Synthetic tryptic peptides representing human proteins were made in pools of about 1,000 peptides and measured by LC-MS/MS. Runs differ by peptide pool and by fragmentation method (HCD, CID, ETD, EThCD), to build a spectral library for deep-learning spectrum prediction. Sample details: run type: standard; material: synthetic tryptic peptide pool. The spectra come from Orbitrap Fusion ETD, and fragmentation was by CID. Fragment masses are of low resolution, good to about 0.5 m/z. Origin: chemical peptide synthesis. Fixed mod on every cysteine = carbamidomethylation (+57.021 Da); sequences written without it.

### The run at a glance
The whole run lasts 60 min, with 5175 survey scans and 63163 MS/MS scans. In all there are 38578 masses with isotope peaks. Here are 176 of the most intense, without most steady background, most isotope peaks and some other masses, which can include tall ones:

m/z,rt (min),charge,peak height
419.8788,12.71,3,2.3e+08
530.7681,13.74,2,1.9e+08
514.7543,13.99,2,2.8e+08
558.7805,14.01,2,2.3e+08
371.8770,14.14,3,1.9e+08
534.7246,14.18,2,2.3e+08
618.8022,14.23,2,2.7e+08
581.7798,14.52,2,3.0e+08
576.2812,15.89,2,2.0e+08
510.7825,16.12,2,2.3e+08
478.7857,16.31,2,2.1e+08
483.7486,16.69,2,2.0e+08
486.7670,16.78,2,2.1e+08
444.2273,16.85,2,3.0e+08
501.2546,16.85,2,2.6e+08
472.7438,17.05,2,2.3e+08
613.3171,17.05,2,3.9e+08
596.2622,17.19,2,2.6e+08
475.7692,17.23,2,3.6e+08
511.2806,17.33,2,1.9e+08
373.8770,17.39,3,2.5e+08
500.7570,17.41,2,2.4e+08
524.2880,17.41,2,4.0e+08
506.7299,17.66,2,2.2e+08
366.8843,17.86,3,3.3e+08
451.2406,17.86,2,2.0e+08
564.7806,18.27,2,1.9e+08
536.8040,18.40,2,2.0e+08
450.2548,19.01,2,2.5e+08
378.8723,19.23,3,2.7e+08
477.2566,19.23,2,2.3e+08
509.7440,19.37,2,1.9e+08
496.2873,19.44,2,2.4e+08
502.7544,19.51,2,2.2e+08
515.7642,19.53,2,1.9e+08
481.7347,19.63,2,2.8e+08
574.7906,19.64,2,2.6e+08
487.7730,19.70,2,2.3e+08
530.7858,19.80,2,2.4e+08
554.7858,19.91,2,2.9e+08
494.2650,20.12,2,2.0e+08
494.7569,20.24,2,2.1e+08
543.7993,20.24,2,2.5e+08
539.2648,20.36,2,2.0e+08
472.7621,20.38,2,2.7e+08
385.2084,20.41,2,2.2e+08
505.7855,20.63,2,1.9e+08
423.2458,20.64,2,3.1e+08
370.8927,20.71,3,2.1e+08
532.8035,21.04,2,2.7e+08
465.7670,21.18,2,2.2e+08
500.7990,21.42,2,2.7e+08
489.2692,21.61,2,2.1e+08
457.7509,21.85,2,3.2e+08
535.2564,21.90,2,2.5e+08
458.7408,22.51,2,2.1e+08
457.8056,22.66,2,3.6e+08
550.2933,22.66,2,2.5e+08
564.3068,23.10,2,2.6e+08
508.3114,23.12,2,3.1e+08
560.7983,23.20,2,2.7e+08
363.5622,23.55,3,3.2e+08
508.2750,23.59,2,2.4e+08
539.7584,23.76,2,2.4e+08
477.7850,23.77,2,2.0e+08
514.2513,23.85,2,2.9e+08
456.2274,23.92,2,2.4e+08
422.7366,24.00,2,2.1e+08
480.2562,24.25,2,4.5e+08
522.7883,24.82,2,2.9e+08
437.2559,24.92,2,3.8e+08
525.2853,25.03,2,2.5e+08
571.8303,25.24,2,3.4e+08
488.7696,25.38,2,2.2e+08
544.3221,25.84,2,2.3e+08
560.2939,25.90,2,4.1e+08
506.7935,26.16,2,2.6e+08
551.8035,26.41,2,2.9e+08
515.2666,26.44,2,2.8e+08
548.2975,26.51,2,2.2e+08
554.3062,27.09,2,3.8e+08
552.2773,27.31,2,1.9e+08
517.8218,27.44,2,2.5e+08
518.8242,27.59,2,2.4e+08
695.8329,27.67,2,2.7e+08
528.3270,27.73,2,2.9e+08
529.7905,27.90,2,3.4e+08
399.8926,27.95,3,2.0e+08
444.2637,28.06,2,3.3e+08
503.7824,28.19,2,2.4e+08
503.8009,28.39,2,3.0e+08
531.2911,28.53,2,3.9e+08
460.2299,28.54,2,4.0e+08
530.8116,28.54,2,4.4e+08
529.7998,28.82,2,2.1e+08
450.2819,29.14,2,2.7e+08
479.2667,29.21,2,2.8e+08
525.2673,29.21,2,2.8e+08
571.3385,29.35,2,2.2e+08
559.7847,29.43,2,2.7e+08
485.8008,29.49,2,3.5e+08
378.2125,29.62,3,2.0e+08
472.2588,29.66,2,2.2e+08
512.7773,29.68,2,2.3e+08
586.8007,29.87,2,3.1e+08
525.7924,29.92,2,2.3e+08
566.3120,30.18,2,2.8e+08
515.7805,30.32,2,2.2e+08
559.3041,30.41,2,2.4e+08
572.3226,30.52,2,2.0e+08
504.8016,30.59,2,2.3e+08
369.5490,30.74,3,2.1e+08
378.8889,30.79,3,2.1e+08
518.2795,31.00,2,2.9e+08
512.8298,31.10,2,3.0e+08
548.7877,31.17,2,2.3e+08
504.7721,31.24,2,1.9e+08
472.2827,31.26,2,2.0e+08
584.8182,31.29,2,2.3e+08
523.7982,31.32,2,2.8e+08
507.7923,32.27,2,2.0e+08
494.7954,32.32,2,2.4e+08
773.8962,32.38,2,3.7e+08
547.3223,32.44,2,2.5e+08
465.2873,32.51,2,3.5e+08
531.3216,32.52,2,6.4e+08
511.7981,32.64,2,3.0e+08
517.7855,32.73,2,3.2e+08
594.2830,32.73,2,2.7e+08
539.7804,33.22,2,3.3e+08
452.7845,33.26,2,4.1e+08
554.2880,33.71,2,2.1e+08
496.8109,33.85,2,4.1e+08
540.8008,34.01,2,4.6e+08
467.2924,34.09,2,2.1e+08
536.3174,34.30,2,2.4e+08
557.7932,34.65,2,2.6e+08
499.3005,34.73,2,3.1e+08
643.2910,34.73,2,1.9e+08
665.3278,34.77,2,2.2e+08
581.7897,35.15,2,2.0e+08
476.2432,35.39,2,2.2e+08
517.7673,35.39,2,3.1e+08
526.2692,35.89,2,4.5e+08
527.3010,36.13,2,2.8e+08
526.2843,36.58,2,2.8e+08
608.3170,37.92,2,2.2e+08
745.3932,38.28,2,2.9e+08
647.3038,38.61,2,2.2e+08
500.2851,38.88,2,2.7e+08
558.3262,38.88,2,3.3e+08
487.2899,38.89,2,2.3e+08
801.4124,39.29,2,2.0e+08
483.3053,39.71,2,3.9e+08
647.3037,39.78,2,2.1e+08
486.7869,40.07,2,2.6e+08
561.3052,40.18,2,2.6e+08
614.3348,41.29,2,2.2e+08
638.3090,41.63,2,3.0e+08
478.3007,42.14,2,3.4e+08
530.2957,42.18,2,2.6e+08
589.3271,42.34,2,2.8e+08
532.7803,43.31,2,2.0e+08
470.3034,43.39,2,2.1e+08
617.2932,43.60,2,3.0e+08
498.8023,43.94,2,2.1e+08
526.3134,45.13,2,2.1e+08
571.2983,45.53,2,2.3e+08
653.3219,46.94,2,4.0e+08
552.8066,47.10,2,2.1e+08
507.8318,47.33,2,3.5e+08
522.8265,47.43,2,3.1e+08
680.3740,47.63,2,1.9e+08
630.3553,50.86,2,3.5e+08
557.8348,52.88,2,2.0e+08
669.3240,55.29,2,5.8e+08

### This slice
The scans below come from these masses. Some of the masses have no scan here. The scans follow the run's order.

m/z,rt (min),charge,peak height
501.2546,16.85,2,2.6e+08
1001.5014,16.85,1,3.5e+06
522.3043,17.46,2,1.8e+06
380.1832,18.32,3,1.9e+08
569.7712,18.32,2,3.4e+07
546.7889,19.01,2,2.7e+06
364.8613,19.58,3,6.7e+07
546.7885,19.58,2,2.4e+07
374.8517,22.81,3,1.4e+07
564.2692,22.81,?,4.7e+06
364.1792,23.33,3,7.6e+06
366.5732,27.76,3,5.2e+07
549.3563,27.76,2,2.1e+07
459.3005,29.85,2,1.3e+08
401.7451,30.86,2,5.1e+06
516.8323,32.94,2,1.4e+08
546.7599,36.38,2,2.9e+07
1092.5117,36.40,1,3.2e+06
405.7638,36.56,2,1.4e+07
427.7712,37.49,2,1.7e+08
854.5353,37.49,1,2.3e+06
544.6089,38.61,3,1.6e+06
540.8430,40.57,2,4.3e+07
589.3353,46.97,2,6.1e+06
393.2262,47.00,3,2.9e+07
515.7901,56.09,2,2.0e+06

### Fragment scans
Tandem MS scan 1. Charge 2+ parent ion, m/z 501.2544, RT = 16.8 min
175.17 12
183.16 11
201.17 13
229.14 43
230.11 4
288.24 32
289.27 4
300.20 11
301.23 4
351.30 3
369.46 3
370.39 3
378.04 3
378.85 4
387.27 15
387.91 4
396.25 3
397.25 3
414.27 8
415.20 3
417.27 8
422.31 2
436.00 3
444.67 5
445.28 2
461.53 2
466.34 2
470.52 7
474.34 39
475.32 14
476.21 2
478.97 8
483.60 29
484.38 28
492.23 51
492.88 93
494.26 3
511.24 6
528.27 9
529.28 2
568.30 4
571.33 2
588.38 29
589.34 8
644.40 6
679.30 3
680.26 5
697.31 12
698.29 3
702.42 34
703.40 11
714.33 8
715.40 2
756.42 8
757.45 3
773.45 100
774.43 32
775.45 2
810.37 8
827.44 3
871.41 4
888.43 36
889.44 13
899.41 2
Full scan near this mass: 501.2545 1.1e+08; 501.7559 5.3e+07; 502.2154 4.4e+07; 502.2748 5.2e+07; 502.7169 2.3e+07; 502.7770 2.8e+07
Fragment assignments: 175.17 is y1 | 201.17 is a2 | 229.14 is b2 | 288.24 is y2 | 300.20 is b3 | 387.27 is y7++ | 396.25 is b4-H2O | 414.27 is b4 | 415.20 is b4 iso1 | 417.27 is y3 | 474.34 is y4 | 475.32 is y4 iso1 | 492.23 is prec-H2O++ | 511.24 is b5-NH3 | 528.27 is b5 | 529.28 is b5 iso1 | 568.30 is b6-NH3 | 571.33 is y5-NH3 | 588.38 is y5 | 589.34 is y5 iso1 | 697.31 is b7-NH3 | 698.29 is b7-NH3 iso1 | 702.42 is y6 | 703.40 is y6 iso1 | 714.33 is b7 | 715.40 is b7 iso1 | 756.42 is y7-NH3 | 757.45 is y7-NH3 iso1 | 773.45 is y7 | 774.43 is y7 iso1 | 810.37 is b8-NH3 | 827.44 is b8 | 871.41 is y8-NH3 | 888.43 is y8 | 889.44 is y8 iso1
Proposed sequence: IDANNGEIR [99%]

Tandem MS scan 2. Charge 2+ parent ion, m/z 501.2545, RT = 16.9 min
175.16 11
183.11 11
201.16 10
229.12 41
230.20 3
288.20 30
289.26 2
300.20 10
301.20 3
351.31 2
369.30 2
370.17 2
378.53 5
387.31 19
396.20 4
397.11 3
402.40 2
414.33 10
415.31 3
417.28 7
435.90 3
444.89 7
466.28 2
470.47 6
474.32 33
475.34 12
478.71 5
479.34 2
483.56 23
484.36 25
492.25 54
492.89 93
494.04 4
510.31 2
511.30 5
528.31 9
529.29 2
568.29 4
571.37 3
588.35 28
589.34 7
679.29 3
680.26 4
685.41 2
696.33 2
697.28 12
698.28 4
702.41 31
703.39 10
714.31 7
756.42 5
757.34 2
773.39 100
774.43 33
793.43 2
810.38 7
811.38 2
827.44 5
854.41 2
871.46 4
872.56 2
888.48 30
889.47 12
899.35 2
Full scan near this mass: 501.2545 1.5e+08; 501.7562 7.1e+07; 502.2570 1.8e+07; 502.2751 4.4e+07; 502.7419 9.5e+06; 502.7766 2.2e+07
The same precursor as scan 1 and at about the same time. Recurring here: scan 1's y2, y3, y4, y5, y6, y7, y7++ and y8.
Fragment assignments: 175.16 is y1 | 201.16 is a2 | 229.12 is b2 | 288.20 is y2 | 300.20 is b3 | 387.31 is y7++ | 396.20 is b4-H2O | 414.33 is b4 | 415.31 is b4 iso1 | 417.28 is y3 | 444.89 is y8++ | 474.32 is y4 | 475.34 is y4 iso1 | 492.25 is prec-H2O++ | 510.31 is b5-H2O | 511.30 is b5-NH3 | 528.31 is b5 | 529.29 is b5 iso1 | 568.29 is b6-NH3 | 571.37 is y5-NH3 | 588.35 is y5 | 589.34 is y5 iso1 | 685.41 is y6-NH3 | 696.33 is b7-H2O | 697.28 is b7-NH3 | 698.28 is b7-NH3 iso1 | 702.41 is y6 | 703.39 is y6 iso1 | 714.31 is b7 | 756.42 is y7-NH3 | 757.34 is y7-NH3 iso1 | 773.39 is y7 | 774.43 is y7 iso1 | 810.38 is b8-NH3 | 811.38 is b8-NH3 iso1 | 827.44 is b8 | 871.46 is y8-NH3 | 872.56 is y8-NH3 iso1 | 888.48 is y8 | 889.47 is y8 iso1
Proposed sequence: IDANNGEIR [99%]

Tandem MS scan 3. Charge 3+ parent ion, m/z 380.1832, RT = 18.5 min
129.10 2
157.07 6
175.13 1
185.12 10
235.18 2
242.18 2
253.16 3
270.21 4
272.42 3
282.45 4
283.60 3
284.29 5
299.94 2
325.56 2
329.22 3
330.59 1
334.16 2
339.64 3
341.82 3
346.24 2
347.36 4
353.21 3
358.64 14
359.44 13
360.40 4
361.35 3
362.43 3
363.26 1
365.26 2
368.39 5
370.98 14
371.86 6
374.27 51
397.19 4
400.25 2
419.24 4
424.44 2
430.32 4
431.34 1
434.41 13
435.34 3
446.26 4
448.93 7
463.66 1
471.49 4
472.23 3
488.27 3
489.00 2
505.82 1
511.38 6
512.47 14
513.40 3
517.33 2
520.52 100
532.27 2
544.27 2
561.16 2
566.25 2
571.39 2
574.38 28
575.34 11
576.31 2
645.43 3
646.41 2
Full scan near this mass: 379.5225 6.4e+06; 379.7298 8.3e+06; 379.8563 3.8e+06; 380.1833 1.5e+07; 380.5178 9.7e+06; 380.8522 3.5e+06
Fragment assignments: 346.24 is y5++ | 374.27 is prec-H2O+++ | 397.19 is y3 | 520.52 is y8++ | 544.27 is y4
Proposed sequence: VPHNFM(+15.99)YSK [95%]

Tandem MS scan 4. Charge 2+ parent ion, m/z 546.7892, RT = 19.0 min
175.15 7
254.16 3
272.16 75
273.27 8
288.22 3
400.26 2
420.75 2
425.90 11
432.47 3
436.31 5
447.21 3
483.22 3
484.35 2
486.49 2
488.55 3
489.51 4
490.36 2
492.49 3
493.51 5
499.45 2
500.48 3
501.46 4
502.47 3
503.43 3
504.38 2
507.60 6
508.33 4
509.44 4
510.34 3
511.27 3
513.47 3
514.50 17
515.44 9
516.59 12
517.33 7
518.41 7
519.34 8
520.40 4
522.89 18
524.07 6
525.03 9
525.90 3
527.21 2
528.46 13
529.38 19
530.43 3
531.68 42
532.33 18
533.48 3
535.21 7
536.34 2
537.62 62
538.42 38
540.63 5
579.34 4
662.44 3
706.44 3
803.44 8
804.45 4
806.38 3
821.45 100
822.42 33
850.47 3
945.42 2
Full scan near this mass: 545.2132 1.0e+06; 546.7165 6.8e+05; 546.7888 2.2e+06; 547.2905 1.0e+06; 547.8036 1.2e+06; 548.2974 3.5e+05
Fragment assignments: 175.15 is y1 | 254.16 is y2-H2O | 272.16 is y2 | 425.90 is y7++ | 537.62 is prec-H2O++ | 662.44 is y5 | 706.44 is b6 | 803.44 is b7-H2O | 821.45 is b7 | 822.42 is b7 iso1 | 850.47 is y7
Proposed sequence: LESTFKDPR [98%]

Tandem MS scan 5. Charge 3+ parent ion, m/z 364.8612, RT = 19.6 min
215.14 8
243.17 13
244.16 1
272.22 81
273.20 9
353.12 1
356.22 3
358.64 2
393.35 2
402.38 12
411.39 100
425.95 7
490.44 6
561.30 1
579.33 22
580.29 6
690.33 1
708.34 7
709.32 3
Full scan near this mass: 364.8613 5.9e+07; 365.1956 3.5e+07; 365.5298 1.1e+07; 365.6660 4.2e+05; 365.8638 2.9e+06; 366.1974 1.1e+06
Fragment assignments: 215.14 is a2 | 243.17 is b2 | 272.22 is y2 | 402.38 is b7-H2O++ | 411.39 is b7++ | 425.95 is y7++ | 490.44 is y8++
Proposed sequence: LESTFKDPR [90%]

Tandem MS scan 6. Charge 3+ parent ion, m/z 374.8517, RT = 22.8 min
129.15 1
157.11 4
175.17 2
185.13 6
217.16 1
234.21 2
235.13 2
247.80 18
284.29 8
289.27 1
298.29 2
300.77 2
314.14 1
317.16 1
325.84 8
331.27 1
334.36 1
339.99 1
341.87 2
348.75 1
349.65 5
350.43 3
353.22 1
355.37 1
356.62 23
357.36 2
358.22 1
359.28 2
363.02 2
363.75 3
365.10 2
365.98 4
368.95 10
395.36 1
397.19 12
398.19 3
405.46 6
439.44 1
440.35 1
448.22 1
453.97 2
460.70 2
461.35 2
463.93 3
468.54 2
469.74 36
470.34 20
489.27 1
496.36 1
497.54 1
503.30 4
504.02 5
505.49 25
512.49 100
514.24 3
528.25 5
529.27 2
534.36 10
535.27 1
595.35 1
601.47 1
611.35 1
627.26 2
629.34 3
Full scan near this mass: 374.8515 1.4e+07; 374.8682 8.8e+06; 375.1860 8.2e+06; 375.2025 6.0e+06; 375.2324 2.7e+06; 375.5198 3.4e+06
Relative to scan 3, this peptide measures about 15.99 Da lighter. The peaks in common include that scan's y3. Moved by the same mass, divided by the ion's charge: that scan's y4 to 528.25, y8++ to 512.49.
Fragment assignments: 298.29 is b5++ | 363.75 is b6++ | 368.95 is prec-H2O+++ | 397.19 is y3 | 398.19 is y3 iso1 | 463.93 is y7++ | 512.49 is y8++ | 528.25 is y4 | 529.27 is y4 iso1
Proposed sequence: VPHNFMYSK [99%]

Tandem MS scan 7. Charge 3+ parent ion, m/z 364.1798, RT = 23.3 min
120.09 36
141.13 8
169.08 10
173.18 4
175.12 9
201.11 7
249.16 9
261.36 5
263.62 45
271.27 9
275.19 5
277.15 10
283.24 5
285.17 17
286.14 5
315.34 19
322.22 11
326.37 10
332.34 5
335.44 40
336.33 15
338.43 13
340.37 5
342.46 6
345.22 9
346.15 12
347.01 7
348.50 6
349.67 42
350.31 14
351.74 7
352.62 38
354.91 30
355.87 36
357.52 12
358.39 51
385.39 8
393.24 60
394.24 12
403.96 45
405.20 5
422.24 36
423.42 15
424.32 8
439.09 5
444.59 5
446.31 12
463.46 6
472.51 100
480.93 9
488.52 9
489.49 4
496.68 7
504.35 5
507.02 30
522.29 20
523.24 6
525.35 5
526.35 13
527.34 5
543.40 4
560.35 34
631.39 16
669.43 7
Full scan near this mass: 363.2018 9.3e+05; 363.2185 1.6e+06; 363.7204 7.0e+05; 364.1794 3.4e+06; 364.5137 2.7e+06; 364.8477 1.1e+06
Fragment assignments: 120.09 is imm F | 175.12 is y1 | 285.17 is b2 or b4++ | 315.34 is y7+++ | 322.22 is y2 | 326.37 is y5-H2O++ | 335.44 is y5++ | 349.67 is b5++ | 358.39 is prec-H2O+++ | 385.39 is b6++ | 393.24 is y3 | 403.96 is y6++ | 422.24 is b3 | 472.51 is y7++ | 522.29 is y4 | 523.24 is y4 iso1 | 669.43 is y5
Proposed sequence: FHHFEAFR [99%]

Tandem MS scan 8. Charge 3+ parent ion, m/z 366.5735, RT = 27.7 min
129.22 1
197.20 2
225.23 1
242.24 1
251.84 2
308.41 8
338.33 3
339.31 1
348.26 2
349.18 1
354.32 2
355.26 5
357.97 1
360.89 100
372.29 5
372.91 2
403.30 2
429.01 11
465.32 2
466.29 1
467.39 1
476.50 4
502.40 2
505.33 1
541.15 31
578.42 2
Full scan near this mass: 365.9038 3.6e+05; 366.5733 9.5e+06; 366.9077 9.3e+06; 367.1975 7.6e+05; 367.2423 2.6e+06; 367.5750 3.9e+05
Fragment assignments: 308.41 is y5++ | 338.33 is b3-NH3 | 355.26 is b3 | 360.89 is prec-H2O+++ | 372.29 is y6++ | 429.01 is y7++ | 465.32 is b4-H2O | 502.40 is y4
Proposed sequence: QLLQIVKQK [99%]

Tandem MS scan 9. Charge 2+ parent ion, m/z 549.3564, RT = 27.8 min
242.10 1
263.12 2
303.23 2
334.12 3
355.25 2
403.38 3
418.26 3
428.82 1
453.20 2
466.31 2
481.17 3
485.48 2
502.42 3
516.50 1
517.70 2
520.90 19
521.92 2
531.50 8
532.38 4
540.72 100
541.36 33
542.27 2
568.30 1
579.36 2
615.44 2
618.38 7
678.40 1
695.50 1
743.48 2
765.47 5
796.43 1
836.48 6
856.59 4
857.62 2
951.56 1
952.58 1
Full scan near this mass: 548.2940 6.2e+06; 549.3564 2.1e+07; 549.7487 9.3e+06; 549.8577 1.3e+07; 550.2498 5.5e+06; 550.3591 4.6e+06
Fragment assignments: 403.38 is y3 | 502.42 is y4 | 540.72 is prec-H2O++ | 579.36 is b5-NH3 | 615.44 is y5 | 695.50 is b6 | 743.48 is y6 | 856.59 is y7 | 857.62 is y7 iso1
Proposed sequence: QLLQIVKQK [99%]

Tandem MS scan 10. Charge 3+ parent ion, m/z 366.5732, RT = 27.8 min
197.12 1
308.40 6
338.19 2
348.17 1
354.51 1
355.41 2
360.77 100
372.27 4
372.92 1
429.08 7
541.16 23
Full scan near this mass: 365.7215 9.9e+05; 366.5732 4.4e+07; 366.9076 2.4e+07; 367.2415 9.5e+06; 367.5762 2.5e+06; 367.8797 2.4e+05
Same precursor as scan 8 and at about the same time. The peaks in common include that scan's y5++, y6++ and y7++.
Fragment assignments: 308.40 is y5++ | 360.77 is prec-H2O+++ | 372.27 is y6++ | 429.08 is y7++
Proposed sequence: QLLQIVKQK [90%]

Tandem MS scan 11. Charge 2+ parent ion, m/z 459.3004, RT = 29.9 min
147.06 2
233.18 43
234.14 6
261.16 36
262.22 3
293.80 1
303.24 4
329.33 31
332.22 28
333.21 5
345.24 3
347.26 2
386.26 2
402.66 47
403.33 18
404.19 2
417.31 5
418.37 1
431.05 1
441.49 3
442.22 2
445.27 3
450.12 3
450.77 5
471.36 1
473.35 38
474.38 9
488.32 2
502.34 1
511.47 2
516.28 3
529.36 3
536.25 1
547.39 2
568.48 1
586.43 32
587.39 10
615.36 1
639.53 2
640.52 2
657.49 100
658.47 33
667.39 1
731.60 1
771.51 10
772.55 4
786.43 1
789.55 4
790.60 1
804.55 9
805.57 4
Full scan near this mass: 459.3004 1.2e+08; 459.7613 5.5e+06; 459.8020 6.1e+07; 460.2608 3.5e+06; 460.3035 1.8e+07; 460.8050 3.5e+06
Fragment assignments: 147.06 is y1 | 233.18 is a2 | 261.16 is b2 | 303.24 is y2 | 329.33 is y6++ | 332.22 is b3 | 402.66 is y7++ | 417.31 is a4 | 445.27 is b4 | 473.35 is y4 | 474.38 is y4 iso1 | 488.32 is a5 | 516.28 is b5 | 586.43 is y5 | 587.39 is y5 iso1 | 639.53 is y6-H2O | 657.49 is y6 | 658.47 is y6 iso1 | 771.51 is b7 | 772.55 is b7 iso1 | 804.55 is y7 | 805.57 is y7 iso1
Proposed sequence: IFALAVRK [99%]

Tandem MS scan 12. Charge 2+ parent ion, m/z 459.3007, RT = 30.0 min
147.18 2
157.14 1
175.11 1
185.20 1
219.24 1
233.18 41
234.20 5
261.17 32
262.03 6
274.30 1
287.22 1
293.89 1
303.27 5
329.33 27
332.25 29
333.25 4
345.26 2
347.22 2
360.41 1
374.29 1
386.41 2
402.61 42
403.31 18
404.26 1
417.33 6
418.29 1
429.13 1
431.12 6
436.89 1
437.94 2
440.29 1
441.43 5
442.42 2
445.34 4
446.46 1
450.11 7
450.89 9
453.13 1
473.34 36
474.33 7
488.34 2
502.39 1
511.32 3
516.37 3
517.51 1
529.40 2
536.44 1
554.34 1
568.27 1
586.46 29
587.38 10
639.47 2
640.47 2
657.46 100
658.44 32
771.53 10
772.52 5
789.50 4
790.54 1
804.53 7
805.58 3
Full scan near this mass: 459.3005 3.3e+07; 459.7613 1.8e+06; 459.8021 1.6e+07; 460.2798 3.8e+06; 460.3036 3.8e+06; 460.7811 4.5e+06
The same precursor as scan 11 and at about the same time. Recurring here: that scan's y1, y2, y4, y5, y6, y6++, y7 and y7++.
Fragment assignments: 147.18 is y1 | 233.18 is a2 | 261.17 is b2 | 303.27 is y2 | 329.33 is y6++ | 332.25 is b3 | 402.61 is y7++ | 417.33 is a4 | 445.34 is b4 | 446.46 is b4 iso1 | 473.34 is y4 | 474.33 is y4 iso1 | 488.34 is a5 | 516.37 is b5 | 517.51 is b5 iso1 | 586.46 is y5 | 587.38 is y5 iso1 | 639.47 is y6-H2O | 640.47 is y6-NH3 | 657.46 is y6 | 658.44 is y6 iso1 | 771.53 is b7 | 772.52 is b7 iso1 | 804.53 is y7 | 805.58 is y7 iso1
Proposed sequence: IFALAVRK [99%]

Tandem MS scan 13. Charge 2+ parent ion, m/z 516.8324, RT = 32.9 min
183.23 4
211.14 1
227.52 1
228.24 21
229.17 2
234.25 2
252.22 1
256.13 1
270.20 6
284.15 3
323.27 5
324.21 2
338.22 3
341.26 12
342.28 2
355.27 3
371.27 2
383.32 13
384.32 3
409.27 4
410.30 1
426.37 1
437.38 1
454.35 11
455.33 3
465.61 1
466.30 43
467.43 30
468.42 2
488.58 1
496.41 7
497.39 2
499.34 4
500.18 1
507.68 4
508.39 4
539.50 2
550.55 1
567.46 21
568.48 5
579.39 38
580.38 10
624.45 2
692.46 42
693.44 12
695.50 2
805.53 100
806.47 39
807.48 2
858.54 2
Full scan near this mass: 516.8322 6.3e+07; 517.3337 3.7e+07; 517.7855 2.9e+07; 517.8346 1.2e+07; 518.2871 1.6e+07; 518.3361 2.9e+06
Fragment assignments: 228.24 is b2 | 323.27 is b3-H2O | 338.22 is y2 | 341.26 is b3 | 409.27 is y3 | 410.30 is y3 iso1 | 454.35 is b4 | 455.33 is b4 iso1 | 466.30 is y4 | 567.46 is b5 | 568.48 is b5 iso1 | 579.39 is y5 | 580.38 is y5 iso1 | 624.45 is b6 | 692.46 is y6 | 693.44 is y6 iso1 | 695.50 is b7 | 805.53 is y7 | 806.47 is y7 iso1 | 858.54 is b8
Proposed sequence: VKLLIGAYR [99%]

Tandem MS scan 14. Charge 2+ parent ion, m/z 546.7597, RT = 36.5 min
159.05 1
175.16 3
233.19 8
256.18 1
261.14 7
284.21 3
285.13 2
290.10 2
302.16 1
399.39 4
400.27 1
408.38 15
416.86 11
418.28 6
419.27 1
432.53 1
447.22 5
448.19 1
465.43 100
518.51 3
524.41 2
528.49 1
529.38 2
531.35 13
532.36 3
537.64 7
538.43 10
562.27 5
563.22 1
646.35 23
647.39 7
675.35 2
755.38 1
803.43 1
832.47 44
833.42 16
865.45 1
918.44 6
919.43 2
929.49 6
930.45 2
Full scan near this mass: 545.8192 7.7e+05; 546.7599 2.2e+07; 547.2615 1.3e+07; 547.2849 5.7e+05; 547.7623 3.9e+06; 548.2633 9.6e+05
Fragment assignments: 175.16 is y1 | 233.19 is a2 | 261.14 is b2 | 416.86 is y6++ | 418.28 is y3 | 447.22 is b3 | 448.19 is b3 iso1 | 465.43 is y7++ | 531.35 is y4 | 532.36 is y4 iso1 | 562.27 is b4 | 563.22 is b4 iso1 | 646.35 is y5 | 675.35 is b5 | 803.43 is b6 | 832.47 is y6 | 833.42 is y6 iso1 | 918.44 is b7 | 919.43 is b7 iso1 | 929.49 is y7 | 930.45 is y7 iso1
Proposed sequence: YPWDLQDR [99%]

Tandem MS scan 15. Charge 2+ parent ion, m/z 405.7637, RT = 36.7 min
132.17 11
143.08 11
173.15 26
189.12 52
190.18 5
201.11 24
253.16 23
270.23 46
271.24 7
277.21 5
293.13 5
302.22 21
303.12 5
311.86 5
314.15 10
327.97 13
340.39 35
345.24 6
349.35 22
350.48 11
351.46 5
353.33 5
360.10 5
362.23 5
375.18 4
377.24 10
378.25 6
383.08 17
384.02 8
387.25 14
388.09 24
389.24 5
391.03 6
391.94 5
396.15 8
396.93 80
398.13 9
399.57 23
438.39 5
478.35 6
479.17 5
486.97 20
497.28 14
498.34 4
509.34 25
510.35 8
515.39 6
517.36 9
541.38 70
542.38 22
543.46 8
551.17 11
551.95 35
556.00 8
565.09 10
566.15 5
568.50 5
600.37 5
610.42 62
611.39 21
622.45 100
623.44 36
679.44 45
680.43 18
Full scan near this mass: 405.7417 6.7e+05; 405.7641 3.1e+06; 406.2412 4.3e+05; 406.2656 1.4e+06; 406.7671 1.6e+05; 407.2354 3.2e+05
Fragment assignments: 132.17 is y1 | 189.12 is y2 | 253.16 is b2-NH3 | 270.23 is b2 | 302.22 is y3 | 340.39 is b7++ | 349.35 is b3-H2O or y7++ | 396.93 is prec-H2O++ | 438.39 is b4 | 509.34 is b5 | 510.35 is b5 iso1 | 541.38 is y6 | 542.38 is y6 iso1 | 622.45 is b6 | 623.44 is b6 iso1 | 679.44 is b7
Proposed sequence: LRPAALGL [99%]

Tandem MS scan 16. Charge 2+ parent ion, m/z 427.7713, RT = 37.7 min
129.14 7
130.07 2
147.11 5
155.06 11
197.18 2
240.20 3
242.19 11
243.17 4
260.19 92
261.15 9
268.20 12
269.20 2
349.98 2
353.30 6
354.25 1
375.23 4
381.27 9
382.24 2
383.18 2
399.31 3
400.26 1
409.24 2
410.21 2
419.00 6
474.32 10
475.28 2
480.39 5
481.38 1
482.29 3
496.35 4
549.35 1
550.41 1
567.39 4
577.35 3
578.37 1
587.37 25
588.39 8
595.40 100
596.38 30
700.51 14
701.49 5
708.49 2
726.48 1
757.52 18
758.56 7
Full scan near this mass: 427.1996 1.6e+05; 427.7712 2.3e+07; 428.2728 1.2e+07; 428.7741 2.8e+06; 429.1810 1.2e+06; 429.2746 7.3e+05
Fragment assignments: 129.14 is y1-H2O | 147.11 is y1 | 155.06 is b2 | 240.20 is a3 | 242.19 is y2-H2O | 260.19 is y2 | 268.20 is b3 | 353.30 is a4 | 375.23 is y3 | 381.27 is b4 | 382.24 is b4 iso1 | 474.32 is y4 | 475.28 is y4 iso1 | 480.39 is b5 | 481.38 is b5 iso1 | 567.39 is a6 | 577.35 is b6-H2O | 578.37 is b6-H2O iso1 | 587.37 is y5 | 588.39 is y5 iso1 | 595.40 is b6 | 596.38 is b6 iso1 | 700.51 is y6 | 701.49 is y6 iso1 | 708.49 is b7 | 757.52 is y7 | 758.56 is y7 iso1
Proposed sequence: PGIIVDLK [99%]

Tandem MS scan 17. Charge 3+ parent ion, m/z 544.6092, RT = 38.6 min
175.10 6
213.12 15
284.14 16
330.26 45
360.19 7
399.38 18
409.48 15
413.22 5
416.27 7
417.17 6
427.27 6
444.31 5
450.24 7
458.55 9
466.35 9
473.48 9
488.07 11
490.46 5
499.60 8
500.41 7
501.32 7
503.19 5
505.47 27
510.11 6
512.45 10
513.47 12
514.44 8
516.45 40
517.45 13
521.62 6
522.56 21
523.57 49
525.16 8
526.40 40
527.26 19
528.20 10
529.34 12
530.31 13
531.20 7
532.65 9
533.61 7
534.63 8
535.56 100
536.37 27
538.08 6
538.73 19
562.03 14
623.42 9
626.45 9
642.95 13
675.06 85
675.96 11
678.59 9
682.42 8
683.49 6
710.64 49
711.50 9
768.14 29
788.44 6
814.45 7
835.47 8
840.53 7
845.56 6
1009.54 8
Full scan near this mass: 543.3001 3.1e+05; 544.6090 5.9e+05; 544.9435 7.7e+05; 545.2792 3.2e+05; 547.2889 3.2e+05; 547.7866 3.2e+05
Fragment assignments: 175.10 is y1 | 213.12 is b2 | 284.14 is b3 | 399.38 is y6++ or y3-NH3 | 409.48 is b8-H2O++ | 416.27 is y3 | 505.47 is y8++ | 510.11 is b5 | 512.45 is y13+++ | 526.40 is b10-H2O++ | 535.56 is b10++ | 538.73 is prec-H2O+++ | 562.03 is y9++ | 623.42 is b6 | 626.45 is y10++ | 675.06 is y11++ | 710.64 is y12++ | 768.14 is y13++ | 835.47 is b8 | 1009.54 is y8
Proposed sequence: PDAPELPDFSM(+15.99)LKR [99%]

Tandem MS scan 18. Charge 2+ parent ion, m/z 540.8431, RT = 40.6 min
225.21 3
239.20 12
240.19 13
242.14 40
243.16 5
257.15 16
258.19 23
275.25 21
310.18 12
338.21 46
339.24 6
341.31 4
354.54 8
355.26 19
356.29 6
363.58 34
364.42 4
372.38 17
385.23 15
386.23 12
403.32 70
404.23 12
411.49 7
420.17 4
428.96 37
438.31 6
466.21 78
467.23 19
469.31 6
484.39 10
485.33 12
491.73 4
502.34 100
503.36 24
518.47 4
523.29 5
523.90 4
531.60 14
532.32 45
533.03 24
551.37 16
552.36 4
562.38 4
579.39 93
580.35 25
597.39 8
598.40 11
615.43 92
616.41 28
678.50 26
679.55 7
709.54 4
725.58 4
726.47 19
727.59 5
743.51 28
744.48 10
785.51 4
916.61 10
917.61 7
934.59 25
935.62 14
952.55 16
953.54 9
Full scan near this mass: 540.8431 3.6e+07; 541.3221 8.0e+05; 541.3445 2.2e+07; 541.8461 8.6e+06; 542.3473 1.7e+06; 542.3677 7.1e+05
Compared with scan 9, this peptide measures about 17.03 Da lighter. Recurring here: scan 9's y3, y4, y5 and y6. Shifted by that mass: that scan's b6 to 678.50.
Fragment assignments: 225.21 is b2 | 257.15 is y2-H2O | 258.19 is y2-NH3 | 275.25 is y2 | 310.18 is a3 | 338.21 is b3 | 372.38 is y6++ | 385.23 is y3-H2O | 403.32 is y3 | 404.23 is y3 iso1 | 428.96 is y7++ | 438.31 is a4 | 466.21 is b4 | 467.23 is b4 iso1 | 484.39 is y4-H2O | 485.33 is y4-NH3 or y8++ | 502.34 is y4 | 503.36 is y4 iso1 | 532.32 is prec-H2O++ | 551.37 is a5 | 562.38 is b5-NH3 | 579.39 is b5 | 580.35 is b5 iso1 | 597.39 is y5-H2O | 598.40 is y5-NH3 | 615.43 is y5 | 616.41 is y5 iso1 | 678.50 is b6 | 679.55 is b6 iso1 | 725.58 is y6-H2O | 726.47 is y6-NH3 | 727.59 is y6-NH3 iso1 | 743.51 is y6 | 744.48 is y6 iso1 | 916.61 is b8-H2O | 934.59 is b8 | 935.62 is b8 iso1
Proposed sequence: (-17.03)-QLLQIVKQK [99%]

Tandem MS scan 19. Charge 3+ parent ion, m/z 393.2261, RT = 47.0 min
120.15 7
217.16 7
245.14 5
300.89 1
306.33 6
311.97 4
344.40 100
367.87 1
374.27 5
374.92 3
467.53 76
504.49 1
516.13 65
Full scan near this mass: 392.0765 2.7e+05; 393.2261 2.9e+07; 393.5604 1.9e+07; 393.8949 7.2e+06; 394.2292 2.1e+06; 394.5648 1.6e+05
Fragment assignments: 217.16 is a2 | 245.14 is b2 | 311.97 is y7+++ | 344.40 is y8+++ | 374.27 is y6++ | 467.53 is y7++ | 516.13 is y8++
Proposed sequence: FPWFRLVGR [99%]

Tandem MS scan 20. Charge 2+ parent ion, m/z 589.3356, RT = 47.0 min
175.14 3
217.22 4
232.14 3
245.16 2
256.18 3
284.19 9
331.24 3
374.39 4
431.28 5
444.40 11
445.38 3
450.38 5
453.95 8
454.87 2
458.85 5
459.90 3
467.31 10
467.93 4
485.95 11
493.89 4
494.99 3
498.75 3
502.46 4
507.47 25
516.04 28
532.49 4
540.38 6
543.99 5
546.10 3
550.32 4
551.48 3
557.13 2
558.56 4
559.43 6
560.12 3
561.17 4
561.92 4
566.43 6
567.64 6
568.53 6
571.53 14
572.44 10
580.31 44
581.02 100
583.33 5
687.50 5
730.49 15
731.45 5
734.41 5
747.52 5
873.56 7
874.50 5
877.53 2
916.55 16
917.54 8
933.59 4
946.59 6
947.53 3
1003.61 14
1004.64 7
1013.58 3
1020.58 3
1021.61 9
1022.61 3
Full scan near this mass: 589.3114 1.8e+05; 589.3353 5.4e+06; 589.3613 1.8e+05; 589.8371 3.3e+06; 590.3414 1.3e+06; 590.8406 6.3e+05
Same neutral mass as scan 19, in a different charge state and at about the same time. Recurring here: that scan's b2, y7++ and y8++.
Fragment assignments: 175.14 is y1 | 217.22 is a2 | 232.14 is y2 | 245.16 is b2 | 331.24 is y3 | 431.28 is b3 | 444.40 is y4 | 445.38 is y4 iso1 | 467.31 is y7++ | 516.04 is y8++ | 580.31 is prec-H2O++ | 583.33 is y5-NH3 | 730.49 is y6-NH3 | 731.45 is y6-NH3 iso1 | 734.41 is b5 | 747.52 is y6 | 916.55 is y7-NH3 | 917.54 is y7-NH3 iso1 | 933.59 is y7 | 946.59 is b7 | 947.53 is b7 iso1 | 1003.61 is b8 | 1004.64 is b8 iso1 | 1013.58 is y8-NH3
Proposed sequence: FPWFRLVGR [99%]

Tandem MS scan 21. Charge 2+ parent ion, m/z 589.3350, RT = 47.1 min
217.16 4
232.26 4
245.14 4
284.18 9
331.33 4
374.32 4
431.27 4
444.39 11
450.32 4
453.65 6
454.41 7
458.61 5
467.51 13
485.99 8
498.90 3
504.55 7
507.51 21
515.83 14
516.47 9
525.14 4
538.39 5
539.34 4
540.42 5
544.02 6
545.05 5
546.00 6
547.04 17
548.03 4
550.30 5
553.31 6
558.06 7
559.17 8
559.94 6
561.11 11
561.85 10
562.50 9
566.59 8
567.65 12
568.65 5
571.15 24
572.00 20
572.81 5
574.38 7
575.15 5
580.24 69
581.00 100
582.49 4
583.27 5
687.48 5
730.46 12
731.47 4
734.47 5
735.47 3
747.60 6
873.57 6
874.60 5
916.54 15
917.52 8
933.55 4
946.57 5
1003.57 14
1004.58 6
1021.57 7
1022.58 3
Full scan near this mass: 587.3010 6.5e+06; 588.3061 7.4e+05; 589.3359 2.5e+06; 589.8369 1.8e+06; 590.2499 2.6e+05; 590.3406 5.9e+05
The same neutral mass as scan 19, in a different charge state and at about the same time. Shared peaks include that scan's b2, y7++ and y8++.
Fragment assignments: 217.16 is a2 | 232.26 is y2 | 245.14 is b2 | 331.33 is y3 | 431.27 is b3 | 444.39 is y4 | 467.51 is y7++ | 515.83 is y8++ | 580.24 is prec-H2O++ | 583.27 is y5-NH3 | 730.46 is y6-NH3 | 731.47 is y6-NH3 iso1 | 734.47 is b5 | 747.60 is y6 | 916.54 is y7-NH3 | 917.52 is y7-NH3 iso1 | 933.55 is y7 | 946.57 is b7 | 1003.57 is b8 | 1004.58 is b8 iso1
Proposed sequence: FPWFRLVGR [99%]

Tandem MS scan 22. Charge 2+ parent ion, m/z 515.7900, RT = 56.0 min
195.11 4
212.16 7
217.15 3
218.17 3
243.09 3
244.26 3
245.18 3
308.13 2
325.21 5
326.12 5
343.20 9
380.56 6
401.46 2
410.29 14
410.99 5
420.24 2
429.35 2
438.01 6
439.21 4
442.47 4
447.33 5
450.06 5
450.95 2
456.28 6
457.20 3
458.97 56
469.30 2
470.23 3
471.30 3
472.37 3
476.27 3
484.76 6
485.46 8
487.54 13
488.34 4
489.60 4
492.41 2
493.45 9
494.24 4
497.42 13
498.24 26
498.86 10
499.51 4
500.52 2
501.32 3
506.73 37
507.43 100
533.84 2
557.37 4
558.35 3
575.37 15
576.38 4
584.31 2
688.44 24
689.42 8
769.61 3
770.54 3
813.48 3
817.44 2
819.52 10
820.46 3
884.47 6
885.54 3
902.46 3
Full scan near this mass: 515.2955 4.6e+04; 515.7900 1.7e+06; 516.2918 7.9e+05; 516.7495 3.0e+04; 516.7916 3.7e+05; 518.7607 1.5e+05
Fragment assignments: 195.11 is b2-NH3 | 212.16 is b2 | 218.17 is y2 | 325.21 is b3-H2O | 326.12 is b3-NH3 | 343.20 is b3 | 410.29 is y7++ | 429.35 is y4-H2O | 447.33 is y4 | 456.28 is b4 | 457.20 is b4 iso1 | 458.97 is y8++ | 506.73 is prec-H2O++ | 557.37 is y5-H2O | 575.37 is y5 | 576.38 is y5 iso1 | 584.31 is b5 | 688.44 is y6 | 689.42 is y6 iso1 | 813.48 is b7 | 819.52 is y7 | 820.46 is y7 iso1 | 884.47 is b8 | 885.54 is b8 iso1
Proposed sequence: NPMIQTKAK [99%]

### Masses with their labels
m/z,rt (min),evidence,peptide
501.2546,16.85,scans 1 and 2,IDANNGEIR
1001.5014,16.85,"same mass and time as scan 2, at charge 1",IDANNGEIR
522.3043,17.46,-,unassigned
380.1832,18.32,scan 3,VPHNFM(+15.99)YSK
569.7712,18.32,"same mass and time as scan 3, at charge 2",VPHNFM(+15.99)YSK
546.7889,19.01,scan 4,LESTFKDPR
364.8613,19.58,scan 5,LESTFKDPR
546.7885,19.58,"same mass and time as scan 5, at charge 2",LESTFKDPR
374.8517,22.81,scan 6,VPHNFMYSK
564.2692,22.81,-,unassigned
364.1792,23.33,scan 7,FHHFEAFR
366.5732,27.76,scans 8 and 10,QLLQIVKQK
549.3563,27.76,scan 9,QLLQIVKQK
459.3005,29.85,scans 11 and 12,IFALAVRK
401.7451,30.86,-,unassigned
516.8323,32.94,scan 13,VKLLIGAYR
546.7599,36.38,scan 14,YPWDLQDR
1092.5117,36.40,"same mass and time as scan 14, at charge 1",YPWDLQDR
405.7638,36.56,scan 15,LRPAALGL
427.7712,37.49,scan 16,PGIIVDLK
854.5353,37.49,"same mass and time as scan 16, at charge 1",PGIIVDLK
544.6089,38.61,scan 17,PDAPELPDFSM(+15.99)LKR
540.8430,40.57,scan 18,(-17.03)-QLLQIVKQK
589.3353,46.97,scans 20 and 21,FPWFRLVGR
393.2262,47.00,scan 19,FPWFRLVGR
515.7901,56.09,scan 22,NPMIQTKAK